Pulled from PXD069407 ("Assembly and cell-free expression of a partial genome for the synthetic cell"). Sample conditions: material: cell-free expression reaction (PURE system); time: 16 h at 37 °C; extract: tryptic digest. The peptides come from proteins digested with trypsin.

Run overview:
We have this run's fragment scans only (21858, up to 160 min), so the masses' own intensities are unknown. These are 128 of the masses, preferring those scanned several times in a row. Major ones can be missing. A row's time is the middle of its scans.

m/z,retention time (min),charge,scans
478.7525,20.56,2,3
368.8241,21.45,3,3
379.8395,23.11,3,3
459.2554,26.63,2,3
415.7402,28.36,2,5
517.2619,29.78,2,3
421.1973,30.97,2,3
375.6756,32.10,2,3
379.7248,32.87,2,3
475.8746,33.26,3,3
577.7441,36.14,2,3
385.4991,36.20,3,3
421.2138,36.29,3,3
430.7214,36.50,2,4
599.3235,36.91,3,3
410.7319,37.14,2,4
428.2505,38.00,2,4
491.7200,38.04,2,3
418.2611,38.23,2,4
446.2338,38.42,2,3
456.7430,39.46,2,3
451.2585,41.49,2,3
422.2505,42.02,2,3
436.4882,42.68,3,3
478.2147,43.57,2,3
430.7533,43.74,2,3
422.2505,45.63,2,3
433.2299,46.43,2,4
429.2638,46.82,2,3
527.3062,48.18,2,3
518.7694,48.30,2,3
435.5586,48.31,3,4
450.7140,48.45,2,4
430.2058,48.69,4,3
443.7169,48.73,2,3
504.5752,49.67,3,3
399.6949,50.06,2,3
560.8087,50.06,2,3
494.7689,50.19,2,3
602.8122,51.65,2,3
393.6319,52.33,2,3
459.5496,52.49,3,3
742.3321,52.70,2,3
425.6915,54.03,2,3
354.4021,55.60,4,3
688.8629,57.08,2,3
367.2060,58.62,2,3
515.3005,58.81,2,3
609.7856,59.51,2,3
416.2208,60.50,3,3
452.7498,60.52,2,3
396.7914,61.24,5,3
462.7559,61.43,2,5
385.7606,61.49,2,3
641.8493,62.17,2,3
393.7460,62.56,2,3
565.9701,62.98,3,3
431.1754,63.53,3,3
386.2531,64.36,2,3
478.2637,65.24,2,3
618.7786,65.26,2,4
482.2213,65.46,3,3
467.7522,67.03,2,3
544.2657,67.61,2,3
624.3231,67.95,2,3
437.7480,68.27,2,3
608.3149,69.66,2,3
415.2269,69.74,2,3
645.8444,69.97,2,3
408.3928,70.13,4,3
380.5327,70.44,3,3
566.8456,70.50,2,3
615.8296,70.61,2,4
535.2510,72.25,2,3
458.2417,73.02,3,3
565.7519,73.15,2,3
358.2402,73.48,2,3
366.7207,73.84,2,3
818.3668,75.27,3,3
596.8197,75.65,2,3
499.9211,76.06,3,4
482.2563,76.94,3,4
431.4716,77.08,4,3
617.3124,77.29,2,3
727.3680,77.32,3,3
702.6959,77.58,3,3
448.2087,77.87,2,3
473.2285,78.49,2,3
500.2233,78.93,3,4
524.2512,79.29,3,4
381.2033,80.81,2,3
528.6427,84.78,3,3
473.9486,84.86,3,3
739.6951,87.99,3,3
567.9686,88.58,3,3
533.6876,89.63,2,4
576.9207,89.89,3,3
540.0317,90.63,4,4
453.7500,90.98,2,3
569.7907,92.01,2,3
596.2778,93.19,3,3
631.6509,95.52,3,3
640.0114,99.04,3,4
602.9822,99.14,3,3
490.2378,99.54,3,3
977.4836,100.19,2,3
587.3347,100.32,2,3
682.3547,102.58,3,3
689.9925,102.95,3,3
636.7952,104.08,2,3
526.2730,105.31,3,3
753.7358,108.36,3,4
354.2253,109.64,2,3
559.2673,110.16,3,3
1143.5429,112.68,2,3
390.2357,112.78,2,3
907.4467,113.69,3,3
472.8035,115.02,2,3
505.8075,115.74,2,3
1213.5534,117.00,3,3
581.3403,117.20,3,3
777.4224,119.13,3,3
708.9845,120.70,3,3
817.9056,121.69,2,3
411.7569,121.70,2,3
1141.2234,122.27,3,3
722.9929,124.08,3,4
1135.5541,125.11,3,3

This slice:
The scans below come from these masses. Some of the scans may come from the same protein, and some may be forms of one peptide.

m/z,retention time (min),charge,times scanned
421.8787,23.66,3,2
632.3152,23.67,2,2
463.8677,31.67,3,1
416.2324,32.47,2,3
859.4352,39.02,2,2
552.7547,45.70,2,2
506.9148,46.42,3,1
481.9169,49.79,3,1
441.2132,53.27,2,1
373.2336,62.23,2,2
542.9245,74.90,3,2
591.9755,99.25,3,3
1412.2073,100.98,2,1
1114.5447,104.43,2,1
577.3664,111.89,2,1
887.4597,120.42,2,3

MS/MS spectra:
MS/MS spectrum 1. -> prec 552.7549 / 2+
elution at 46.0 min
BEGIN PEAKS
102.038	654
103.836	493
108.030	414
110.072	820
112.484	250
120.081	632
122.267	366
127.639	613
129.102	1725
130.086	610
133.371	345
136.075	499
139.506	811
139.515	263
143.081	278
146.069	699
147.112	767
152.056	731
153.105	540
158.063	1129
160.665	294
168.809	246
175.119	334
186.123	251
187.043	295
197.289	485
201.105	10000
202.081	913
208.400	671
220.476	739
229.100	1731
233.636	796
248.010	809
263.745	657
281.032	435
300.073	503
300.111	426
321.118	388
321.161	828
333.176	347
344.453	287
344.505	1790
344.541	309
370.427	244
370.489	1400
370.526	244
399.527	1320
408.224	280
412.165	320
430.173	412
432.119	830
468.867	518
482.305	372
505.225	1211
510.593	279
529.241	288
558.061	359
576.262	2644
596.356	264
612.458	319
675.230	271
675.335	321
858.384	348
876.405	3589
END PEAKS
Sequences that fit:
#1 (+26)-CVSNVAGDGEK (confidence 85%)
Ion assignments:
| m/z | ion |
|---|---|
| 102.038 | a1 |
| 129.102 | y1-H2O |
| 130.086 | y1-NH3 |
| 147.112 | y1 |
| 201.105 | a2 |
| 202.081 | int. SN |
| 229.100 | b2 |
| 333.176 | y3 |
| 412.165 | b4-H2O |
| 430.173 | b4 |
| 505.225 | y5 |
| 529.241 | b5 |
| 576.262 | y6 |
| 675.335 | y7 |
| 858.384 | y9-H2O |
| 876.405 | y9 |

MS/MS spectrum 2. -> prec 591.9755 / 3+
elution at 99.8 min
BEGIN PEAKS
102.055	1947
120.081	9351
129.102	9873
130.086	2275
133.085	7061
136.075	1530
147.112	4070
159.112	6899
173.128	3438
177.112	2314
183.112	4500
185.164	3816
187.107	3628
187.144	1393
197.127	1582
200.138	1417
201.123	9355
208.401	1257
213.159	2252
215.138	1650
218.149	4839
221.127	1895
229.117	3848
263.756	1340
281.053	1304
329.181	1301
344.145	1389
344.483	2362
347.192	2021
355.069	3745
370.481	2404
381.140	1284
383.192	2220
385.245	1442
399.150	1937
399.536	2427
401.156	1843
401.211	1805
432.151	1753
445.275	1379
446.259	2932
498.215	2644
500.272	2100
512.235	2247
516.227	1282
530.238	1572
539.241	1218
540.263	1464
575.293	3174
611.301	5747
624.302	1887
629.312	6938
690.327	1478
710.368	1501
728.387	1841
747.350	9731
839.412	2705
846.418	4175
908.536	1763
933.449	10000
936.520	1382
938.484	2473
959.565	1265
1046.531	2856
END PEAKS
Sequences that fit:
#1 VEDATLVLSVGDEVEAK (confidence 99%)
Ion assignments:
| m/z | ion |
|---|---|
| 102.055 | E immonium |
| 129.102 | y1-H2O |
| 130.086 | y1-NH3 |
| 147.112 | y1 |
| 159.112 | int. SV-CO |
| 185.164 | int. LV-CO |
| 187.107 | int. SV |
| 187.144 | int. TL-CO |
| 197.127 | int. TL-H2O |
| 200.138 | y2-H2O |
| 201.123 | a2 |
| 213.159 | int. LV |
| 215.138 | int. TL |
| 218.149 | y2 |
| 229.117 | b2 |
| 329.181 | y3-H2O |
| 344.145 | b3 |
| 347.192 | y3 |
| 385.245 | int. ATLV |
| 446.259 | y4 |
| 498.215 | b5-H2O |
| 516.227 | b5 |
| 611.301 | b6-H2O |
| 629.312 | b6 |
| 690.327 | y6 |
| 710.368 | b7-H2O |
| 747.350 | y7 |
| 846.418 | y8 |
| 933.449 | y9 |
| 1046.531 | y10 |

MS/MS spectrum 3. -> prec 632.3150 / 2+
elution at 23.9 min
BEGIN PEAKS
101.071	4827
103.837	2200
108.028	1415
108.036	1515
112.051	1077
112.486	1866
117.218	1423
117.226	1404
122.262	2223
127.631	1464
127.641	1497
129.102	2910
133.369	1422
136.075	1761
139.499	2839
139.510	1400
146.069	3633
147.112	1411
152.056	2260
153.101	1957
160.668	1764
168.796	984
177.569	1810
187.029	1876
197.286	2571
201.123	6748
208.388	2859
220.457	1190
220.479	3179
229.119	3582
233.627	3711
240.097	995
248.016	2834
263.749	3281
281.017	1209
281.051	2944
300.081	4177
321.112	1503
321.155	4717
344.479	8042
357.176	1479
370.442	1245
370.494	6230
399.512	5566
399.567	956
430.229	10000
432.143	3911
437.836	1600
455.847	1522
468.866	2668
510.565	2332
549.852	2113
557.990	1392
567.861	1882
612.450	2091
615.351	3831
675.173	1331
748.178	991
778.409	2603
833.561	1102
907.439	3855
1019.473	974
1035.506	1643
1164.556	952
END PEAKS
Sequences that fit:
#1 VEQEYGKPGEK (confidence 99%)
Ion assignments:
| m/z | ion |
|---|---|
| 101.071 | Q immonium |
| 129.102 | y1-H2O |
| 136.075 | Y immonium |
| 147.112 | y1 |
| 201.123 | a2 |
| 229.119 | b2 |
| 357.176 | b3 |
| 430.229 | y4 |
| 615.351 | y6 |
| 778.409 | y7 |
| 907.439 | y8 |
| 1035.506 | y9 |
| 1164.556 | y10 |

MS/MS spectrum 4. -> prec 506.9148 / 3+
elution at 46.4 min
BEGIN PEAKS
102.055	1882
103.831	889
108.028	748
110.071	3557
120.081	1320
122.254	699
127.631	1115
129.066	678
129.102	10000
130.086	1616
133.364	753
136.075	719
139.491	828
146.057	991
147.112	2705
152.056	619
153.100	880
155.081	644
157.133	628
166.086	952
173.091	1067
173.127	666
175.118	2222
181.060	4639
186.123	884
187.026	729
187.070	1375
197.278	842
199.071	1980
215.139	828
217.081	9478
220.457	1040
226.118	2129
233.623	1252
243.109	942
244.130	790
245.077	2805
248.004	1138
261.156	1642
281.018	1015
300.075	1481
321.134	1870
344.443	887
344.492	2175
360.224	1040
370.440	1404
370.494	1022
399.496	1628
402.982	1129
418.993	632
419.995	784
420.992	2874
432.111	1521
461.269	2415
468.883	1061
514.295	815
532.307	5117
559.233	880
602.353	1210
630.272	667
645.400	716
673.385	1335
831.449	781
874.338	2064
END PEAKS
Sequences that fit:
#1 DEADEKDAIATVNK (confidence 99%)
Ion assignments:
| m/z | ion |
|---|---|
| 102.055 | E immonium |
| 129.102 | y1-H2O |
| 130.086 | y1-NH3 |
| 147.112 | y1 |
| 217.081 | a2 |
| 244.130 | y2-NH3 |
| 245.077 | b2 |
| 261.156 | y2 |
| 360.224 | y3 |
| 461.269 | y4 |
| 514.295 | y5-H2O |
| 532.307 | y5 |
| 645.400 | y6 |
| 831.449 | y8 |
| 874.338 | b8 |

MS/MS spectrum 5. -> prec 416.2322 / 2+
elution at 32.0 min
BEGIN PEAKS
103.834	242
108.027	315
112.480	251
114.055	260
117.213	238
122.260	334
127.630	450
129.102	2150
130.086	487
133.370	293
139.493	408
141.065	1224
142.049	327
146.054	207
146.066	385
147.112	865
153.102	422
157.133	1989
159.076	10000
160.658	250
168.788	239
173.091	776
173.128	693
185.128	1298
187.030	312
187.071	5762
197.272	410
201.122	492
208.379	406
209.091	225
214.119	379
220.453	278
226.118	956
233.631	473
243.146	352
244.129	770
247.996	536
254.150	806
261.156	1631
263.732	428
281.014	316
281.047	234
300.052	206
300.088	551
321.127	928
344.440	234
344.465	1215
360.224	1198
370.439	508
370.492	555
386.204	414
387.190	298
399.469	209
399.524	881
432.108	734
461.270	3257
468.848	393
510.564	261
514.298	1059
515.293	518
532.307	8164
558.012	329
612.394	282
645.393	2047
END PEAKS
Compared with scan 4, the neutral mass is about 687.27 Da lighter. Recurring here: that scan's y1, y2, y3, y4, y5 and y6. Shifted by that mass: that scan's b8 to 187.071 (b2 here).
Sequences that fit:
#1 DAIATVNK (confidence 99%)
Ion assignments:
| m/z | ion |
|---|---|
| 129.102 | y1-H2O |
| 130.086 | y1-NH3 |
| 147.112 | y1 |
| 157.133 | int. AI-CO |
| 159.076 | a2 |
| 173.091 | int. AT |
| 173.128 | int. TV-CO |
| 185.128 | int. AI |
| 187.071 | b2 |
| 201.122 | int. TV |
| 214.119 | int. VN |
| 243.146 | y2-H2O |
| 244.129 | y2-NH3 |
| 261.156 | y2 |
| 360.224 | y3 |
| 386.204 | int. ATVN |
| 461.270 | y4 |
| 514.298 | y5-H2O |
| 532.307 | y5 |
| 645.393 | y6 |

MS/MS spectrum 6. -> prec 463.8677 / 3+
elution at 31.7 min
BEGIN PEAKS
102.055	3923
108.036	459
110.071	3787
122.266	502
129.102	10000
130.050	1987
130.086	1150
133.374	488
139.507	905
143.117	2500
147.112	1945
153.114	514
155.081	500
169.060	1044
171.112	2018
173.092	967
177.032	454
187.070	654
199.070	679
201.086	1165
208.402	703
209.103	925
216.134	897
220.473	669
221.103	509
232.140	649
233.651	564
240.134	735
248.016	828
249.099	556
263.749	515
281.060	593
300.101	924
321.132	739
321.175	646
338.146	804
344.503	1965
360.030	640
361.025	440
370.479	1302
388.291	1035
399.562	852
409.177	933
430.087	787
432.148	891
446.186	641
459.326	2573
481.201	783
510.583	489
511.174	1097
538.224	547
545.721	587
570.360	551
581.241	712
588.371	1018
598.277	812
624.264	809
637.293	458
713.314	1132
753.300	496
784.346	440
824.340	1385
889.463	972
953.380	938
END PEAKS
Sequences that fit:
#1 VAEHAEIC(gsh)GR (confidence 65%)
Ion assignments:
| m/z | ion |
|---|---|
| 102.055 | E immonium |
| 110.071 | H immonium |
| 143.117 | a2 |
| 171.112 | b2 |
| 232.140 | y2 |
| 545.721 | y7 2+ |
| 637.293 | b6 |
| 753.300 | y4 |
| 953.380 | y6 |

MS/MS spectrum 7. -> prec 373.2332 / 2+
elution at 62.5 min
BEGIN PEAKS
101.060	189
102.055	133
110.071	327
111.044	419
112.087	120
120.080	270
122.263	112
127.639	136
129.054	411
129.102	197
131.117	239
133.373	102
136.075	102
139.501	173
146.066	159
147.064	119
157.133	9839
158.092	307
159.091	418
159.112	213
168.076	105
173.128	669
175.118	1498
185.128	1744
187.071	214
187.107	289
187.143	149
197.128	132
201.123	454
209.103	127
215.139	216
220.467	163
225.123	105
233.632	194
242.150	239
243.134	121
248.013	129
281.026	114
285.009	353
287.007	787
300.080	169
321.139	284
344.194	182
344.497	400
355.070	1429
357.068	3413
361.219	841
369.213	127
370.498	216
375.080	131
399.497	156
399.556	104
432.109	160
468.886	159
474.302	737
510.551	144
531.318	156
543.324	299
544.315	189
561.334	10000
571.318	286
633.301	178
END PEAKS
Sequences that fit:
#1 AISLSVR (confidence 95%)
Ion assignments:
| m/z | ion |
|---|---|
| 112.087 | R-NH3 immonium |
| 157.133 | a2 |
| 158.092 | y1-NH3 |
| 159.112 | int. SV-CO |
| 173.128 | int. IS-CO |
| 175.118 | y1 |
| 185.128 | b2 |
| 187.107 | int. SV |
| 201.123 | int. IS |
| 344.194 | y3-NH3 |
| 361.219 | y3 |
| 474.302 | y4 |
| 543.324 | y5-H2O |
| 561.334 | y5 |

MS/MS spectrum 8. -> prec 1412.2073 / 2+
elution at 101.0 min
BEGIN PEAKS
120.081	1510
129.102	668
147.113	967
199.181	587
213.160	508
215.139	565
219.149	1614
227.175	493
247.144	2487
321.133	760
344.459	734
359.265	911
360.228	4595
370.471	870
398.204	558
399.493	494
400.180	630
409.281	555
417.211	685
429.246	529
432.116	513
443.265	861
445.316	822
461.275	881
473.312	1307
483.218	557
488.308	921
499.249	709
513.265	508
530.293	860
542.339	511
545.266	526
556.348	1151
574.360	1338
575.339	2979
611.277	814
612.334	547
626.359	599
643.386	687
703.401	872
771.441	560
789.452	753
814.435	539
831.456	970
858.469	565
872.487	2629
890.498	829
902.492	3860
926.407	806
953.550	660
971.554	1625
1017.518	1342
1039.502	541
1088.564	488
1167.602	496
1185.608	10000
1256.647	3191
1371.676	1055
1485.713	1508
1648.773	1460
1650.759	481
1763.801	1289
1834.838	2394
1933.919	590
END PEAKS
Sequences that fit:
#1 FVLLTSGATVADYNDAPADAQQSEVLK (confidence 99%)
Ion assignments:
| m/z | ion |
|---|---|
| 120.081 | F immonium |
| 129.102 | y1-H2O |
| 147.113 | y1 |
| 199.181 | int. LL-CO |
| 213.160 | int. VL |
| 215.139 | int. LT |
| 219.149 | a2 |
| 227.175 | int. LL |
| 247.144 | b2 |
| 359.265 | y3 |
| 360.228 | b3 |
| 445.316 | a4 |
| 473.312 | b4 |
| 483.218 | int. PADAQ |
| 488.308 | y4 |
| 556.348 | b5-H2O |
| 574.360 | b5 |
| 575.339 | y5 |
| 611.277 | int. PADAQQ |
| 643.386 | b6-H2O |
| 703.401 | y6 |
| 771.441 | b8-H2O |
| 789.452 | b8 |
| 814.435 | y7-NH3 |
| 831.456 | y7 |
| 872.487 | b9-H2O |
| 890.498 | b9 |
| 902.492 | y8 |
| 971.554 | b10-H2O |
| 1017.518 | y9 |
| 1088.564 | y10 |
| 1167.602 | y11-H2O |
| 1185.608 | y11 |
| 1256.647 | y12 |
| 1371.676 | y13 |
| 1485.713 | y14 |
| 1648.773 | y15 |
| 1763.801 | y16 |
| 1834.838 | y17 |
| 1933.919 | y18 |

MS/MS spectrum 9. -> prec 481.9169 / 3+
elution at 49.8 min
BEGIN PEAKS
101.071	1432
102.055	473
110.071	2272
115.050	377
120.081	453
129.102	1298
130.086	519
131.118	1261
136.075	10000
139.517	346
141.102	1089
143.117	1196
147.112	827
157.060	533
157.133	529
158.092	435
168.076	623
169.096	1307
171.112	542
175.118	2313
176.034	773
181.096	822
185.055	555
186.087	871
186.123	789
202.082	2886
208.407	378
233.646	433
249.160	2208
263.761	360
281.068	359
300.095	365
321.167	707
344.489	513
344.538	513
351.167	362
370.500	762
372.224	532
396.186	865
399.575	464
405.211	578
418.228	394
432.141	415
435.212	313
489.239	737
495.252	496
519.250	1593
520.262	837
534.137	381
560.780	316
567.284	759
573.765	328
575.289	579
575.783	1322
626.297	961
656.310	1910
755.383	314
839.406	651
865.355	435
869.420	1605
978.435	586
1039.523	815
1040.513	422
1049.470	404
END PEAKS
Sequences that fit: no reliable match

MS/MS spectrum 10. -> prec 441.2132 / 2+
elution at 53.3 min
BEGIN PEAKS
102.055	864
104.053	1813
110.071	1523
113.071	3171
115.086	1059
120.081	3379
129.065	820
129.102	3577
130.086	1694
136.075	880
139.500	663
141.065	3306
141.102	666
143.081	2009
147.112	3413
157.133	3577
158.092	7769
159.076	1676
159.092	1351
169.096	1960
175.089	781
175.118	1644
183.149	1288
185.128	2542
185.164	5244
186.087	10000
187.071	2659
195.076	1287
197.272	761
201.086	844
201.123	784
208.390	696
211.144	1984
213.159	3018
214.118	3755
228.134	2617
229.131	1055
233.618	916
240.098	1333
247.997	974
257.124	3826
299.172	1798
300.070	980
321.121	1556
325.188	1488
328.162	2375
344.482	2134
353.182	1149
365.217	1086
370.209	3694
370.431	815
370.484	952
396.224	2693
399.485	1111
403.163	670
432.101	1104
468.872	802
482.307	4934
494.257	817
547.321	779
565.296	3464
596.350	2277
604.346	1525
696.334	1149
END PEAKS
Sequences that fit:
#1 NAMAEAFK (confidence 98%)
Ion assignments:
| m/z | ion |
|---|---|
| 102.055 | E immonium |
| 104.053 | M immonium |
| 120.081 | F immonium |
| 129.102 | y1-H2O |
| 130.086 | y1-NH3 |
| 147.112 | y1 |
| 158.092 | a2 |
| 186.087 | b2 |
| 365.217 | y3 |
| 403.163 | int. AMAE |
| 494.257 | y4 |
| 565.296 | y5 |
| 696.334 | y6 |

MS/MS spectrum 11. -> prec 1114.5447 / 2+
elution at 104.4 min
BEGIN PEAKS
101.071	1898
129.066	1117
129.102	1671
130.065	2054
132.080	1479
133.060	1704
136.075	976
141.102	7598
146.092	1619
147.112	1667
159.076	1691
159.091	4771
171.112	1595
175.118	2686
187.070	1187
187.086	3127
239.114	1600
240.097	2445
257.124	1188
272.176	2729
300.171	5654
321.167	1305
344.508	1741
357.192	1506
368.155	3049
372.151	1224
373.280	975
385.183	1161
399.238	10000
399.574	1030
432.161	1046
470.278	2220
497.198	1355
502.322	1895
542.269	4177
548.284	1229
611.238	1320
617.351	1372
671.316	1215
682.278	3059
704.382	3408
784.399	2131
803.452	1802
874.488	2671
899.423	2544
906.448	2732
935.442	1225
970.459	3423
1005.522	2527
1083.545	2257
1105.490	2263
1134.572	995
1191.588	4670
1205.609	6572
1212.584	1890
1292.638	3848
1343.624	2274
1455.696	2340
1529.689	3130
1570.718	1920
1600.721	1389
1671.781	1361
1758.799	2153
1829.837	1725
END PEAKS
Sequences that fit:
#1 LWVASTDYTGEMAVSDEILK (confidence 99%)
Ion assignments:
| m/z | ion |
|---|---|
| 129.102 | y1-H2O |
| 136.075 | Y immonium |
| 147.112 | y1 |
| 159.076 | int. AS |
| 159.091 | W immonium |
| 171.112 | int. VA |
| 187.070 | int. GE |
| 272.176 | a2 |
| 300.171 | b2 |
| 357.192 | int. WVA |
| 373.280 | y3 |
| 399.238 | b3 |
| 470.278 | b4 |
| 502.322 | y4 |
| 617.351 | y5 |
| 704.382 | y6 |
| 803.452 | y7 |
| 874.488 | y8 |
| 1005.522 | y9 |
| 1134.572 | y10 |
| 1191.588 | y11 |
| 1292.638 | y12 |
| 1455.696 | y13 |
| 1570.718 | y14 |
| 1671.781 | y15 |
| 1758.799 | y16 |
| 1829.837 | y17 |

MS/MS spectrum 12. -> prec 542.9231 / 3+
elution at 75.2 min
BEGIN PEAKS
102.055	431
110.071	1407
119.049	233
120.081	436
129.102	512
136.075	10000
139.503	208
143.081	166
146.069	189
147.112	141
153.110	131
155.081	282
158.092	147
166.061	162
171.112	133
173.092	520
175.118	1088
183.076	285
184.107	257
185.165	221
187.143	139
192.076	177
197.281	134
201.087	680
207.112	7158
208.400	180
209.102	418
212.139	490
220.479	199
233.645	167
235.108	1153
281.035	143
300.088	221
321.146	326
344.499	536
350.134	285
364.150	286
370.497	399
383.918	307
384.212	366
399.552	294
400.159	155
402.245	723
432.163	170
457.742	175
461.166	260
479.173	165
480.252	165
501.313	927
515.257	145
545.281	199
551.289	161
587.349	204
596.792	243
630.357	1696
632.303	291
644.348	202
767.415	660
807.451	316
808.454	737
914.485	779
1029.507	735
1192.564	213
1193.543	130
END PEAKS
Sequences that fit:
#1 AYEAYDFHEVVQR (confidence 99%)
Ion assignments:
| m/z | ion |
|---|---|
| 102.055 | E immonium |
| 110.071 | H immonium |
| 120.081 | F immonium |
| 136.075 | Y immonium |
| 158.092 | y1-NH3 |
| 173.092 | int. EA-CO |
| 175.118 | y1 |
| 183.076 | int. EA-H2O |
| 201.087 | int. EA |
| 207.112 | a2 |
| 235.108 | b2 |
| 350.134 | int. AYD |
| 364.150 | b3 |
| 384.212 | y6 2+ |
| 400.159 | int. DFH |
| 402.245 | y3 |
| 457.742 | y7 2+ |
| 479.173 | int. EAYD |
| 501.313 | y4 |
| 515.257 | y8 2+ |
| 596.792 | y9 2+ |
| 630.357 | y5 |
| 632.303 | y10 2+ |
| 767.415 | y6 |
| 914.485 | y7 |
| 1029.507 | y8 |
| 1192.564 | y9 |

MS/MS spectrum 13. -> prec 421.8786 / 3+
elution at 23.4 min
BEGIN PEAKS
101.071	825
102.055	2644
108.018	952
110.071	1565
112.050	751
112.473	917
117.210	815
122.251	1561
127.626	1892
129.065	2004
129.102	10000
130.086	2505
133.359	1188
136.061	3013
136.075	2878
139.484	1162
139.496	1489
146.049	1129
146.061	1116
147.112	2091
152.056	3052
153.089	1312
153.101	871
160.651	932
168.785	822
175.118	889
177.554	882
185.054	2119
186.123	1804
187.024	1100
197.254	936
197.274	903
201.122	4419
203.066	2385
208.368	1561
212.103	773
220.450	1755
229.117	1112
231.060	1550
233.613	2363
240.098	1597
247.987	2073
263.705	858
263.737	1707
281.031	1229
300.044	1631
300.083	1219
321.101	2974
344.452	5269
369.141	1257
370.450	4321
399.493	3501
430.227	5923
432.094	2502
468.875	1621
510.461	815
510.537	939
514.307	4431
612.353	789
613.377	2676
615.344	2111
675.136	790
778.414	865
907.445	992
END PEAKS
The same neutral mass as scan 3, at another charge. Recurring here: that scan's b2, y1, y4, y6 and y8.
Sequences that fit:
#1 VEQEYGKPGEK (confidence 99%)
Ion assignments:
| m/z | ion |
|---|---|
| 101.071 | Q immonium |
| 102.055 | E immonium |
| 129.102 | y1-H2O |
| 130.086 | y1-NH3 |
| 136.075 | Y immonium |
| 147.112 | y1 |
| 201.122 | a2 |
| 229.117 | b2 |
| 430.227 | y4 |
| 615.344 | y6 |
| 907.445 | y8 |

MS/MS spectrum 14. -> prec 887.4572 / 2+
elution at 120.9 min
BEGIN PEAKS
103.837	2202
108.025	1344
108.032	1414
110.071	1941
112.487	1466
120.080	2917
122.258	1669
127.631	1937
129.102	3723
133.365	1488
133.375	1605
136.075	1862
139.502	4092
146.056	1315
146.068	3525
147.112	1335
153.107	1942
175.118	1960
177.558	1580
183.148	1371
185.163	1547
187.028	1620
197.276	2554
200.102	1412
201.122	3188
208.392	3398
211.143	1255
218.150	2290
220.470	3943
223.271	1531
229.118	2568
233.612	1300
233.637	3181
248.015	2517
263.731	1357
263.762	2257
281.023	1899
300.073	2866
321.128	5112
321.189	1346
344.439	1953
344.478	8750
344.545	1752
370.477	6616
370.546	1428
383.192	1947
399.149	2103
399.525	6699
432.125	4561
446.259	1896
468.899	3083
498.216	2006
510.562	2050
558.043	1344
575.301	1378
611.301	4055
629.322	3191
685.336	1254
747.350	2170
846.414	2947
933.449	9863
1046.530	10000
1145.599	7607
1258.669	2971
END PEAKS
Same neutral mass as scan 2, in a different charge state, but 21 min later. The peaks in common include scan 2's b2, y1, y2, y4, y7, y8, y9 and y10.
Sequences that fit:
#1 VEDATLVLSVGDEVEAK (confidence 99%)
Ion assignments:
| m/z | ion |
|---|---|
| 129.102 | y1-H2O |
| 147.112 | y1 |
| 201.122 | a2 |
| 218.150 | y2 |
| 229.118 | b2 |
| 446.259 | y4 |
| 498.216 | b5-H2O |
| 575.301 | y5 |
| 611.301 | b6-H2O |
| 747.350 | y7 |
| 846.414 | y8 |
| 933.449 | y9 |
| 1046.530 | y10 |
| 1145.599 | y11 |
| 1258.669 | y12 |

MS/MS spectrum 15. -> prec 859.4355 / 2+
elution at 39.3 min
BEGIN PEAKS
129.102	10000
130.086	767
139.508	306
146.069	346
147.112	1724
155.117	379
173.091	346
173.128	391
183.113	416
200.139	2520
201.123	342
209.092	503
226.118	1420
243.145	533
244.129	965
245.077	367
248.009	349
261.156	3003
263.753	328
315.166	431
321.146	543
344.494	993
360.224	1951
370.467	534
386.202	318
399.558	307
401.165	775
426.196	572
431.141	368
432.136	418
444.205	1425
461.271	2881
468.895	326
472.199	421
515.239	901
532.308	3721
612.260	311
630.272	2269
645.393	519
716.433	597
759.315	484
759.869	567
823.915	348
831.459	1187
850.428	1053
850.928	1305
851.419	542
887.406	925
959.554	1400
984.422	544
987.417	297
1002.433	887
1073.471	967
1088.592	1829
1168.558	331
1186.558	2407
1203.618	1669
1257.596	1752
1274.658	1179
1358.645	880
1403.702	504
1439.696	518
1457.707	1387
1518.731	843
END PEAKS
Compared with scan 4, the neutral mass is about 199.13 Da heavier. Shared peaks include scan 4's y1, y2, y3, y4, y5, y6 and y8. Shifted by that mass: that scan's b2 to 444.205 (b4 here), b8 to 1073.471 (b10 here).
Sequences that fit:
#1 AKDEADEKDAIATVNK (confidence 99%)
Ion assignments:
| m/z | ion |
|---|---|
| 129.102 | y1-H2O |
| 130.086 | y1-NH3 |
| 147.112 | y1 |
| 173.091 | int. AT |
| 173.128 | int. TV-CO |
| 183.113 | b2-NH3 |
| 200.139 | b2 |
| 201.123 | int. TV |
| 243.145 | y2-H2O |
| 244.129 | y2-NH3 |
| 245.077 | int. DE |
| 261.156 | y2 |
| 315.166 | b3 |
| 360.224 | y3 |
| 386.202 | int. ATVN |
| 426.196 | b4-H2O |
| 431.141 | int. DEAD |
| 444.205 | b4 |
| 461.271 | y4 |
| 515.239 | b5 |
| 532.308 | y5 |
| 612.260 | b6-H2O |
| 630.272 | b6 |
| 645.393 | y6 |
| 716.433 | y7 |
| 759.315 | b7 |
| 759.869 | y14 2+ |
| 823.915 | y15 2+ |
| 831.459 | y8 |
| 850.428 | prec-H2O 2+ |
| 850.928 | prec-NH3 2+ |
| 887.406 | b8 |
| 959.554 | y9 |
| 984.422 | b9-H2O |
| 1002.433 | b9 |
| 1073.471 | b10 |
| 1088.592 | y10 |
| 1168.558 | b11-H2O |
| 1186.558 | b11 |
| 1203.618 | y11 |
| 1257.596 | b12 |
| 1274.658 | y12 |
| 1358.645 | b13 |
| 1403.702 | y13 |
| 1439.696 | b14-H2O |
| 1457.707 | b14 |
| 1518.731 | y14 |

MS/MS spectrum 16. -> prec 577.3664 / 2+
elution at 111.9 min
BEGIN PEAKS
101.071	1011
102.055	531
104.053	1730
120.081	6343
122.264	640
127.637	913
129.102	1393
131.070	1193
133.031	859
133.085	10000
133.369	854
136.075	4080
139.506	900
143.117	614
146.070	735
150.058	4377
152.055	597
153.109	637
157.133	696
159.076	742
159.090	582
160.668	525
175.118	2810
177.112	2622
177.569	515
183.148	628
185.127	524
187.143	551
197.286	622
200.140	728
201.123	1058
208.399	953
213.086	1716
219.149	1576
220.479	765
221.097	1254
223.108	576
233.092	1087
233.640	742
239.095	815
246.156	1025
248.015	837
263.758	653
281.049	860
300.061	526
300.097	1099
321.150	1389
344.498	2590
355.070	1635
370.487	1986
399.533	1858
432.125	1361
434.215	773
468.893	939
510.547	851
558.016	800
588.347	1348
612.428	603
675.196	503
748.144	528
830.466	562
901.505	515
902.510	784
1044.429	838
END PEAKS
Sequences that fit: not identified

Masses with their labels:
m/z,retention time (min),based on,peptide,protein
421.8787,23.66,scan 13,VEQEYGKPGEK,ileS
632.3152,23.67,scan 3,VEQEYGKPGEK,ileS
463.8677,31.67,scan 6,VAEHAEIC(gsh)GR (uncertain),"ileS, if the peptide is right"
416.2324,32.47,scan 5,DAIATVNK,rpsA
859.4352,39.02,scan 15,AKDEADEKDAIATVNK,rpsA
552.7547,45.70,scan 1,(+26)-CVSNVAGDGEK,ileS
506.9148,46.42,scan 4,DEADEKDAIATVNK,rpsA
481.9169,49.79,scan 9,unknown,-
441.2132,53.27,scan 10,NAMAEAFK,rpsA
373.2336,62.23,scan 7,AISLSVR,rpsA
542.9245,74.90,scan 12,AYEAYDFHEVVQR,ileS
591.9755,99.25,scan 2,VEDATLVLSVGDEVEAK,rpsA
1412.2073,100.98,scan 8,FVLLTSGATVADYNDAPADAQQSEVLK,ileS
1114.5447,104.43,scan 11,LWVASTDYTGEMAVSDEILK,ileS
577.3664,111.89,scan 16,unknown,-
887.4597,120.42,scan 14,VEDATLVLSVGDEVEAK,rpsA

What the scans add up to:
- Scans 1, 3, 8, 11, 12 and 13: 5 peptides of Isoleucine--tRNA ligase (ileS, P00956, Escherichia coli). These scans cover residues 106-116, 627-646, 702-714, 861-887 and 924-934 of its 938 residues. Scan 6 may belong here too.
- Scans 2, 4, 5, 7, 10, 14 and 15: 6 peptides of Small ribosomal subunit protein bS1 (rpsA, P0AG69, Escherichia coli). These scans cover residues 488-504, 514-536 and 545-552 of its 557 residues.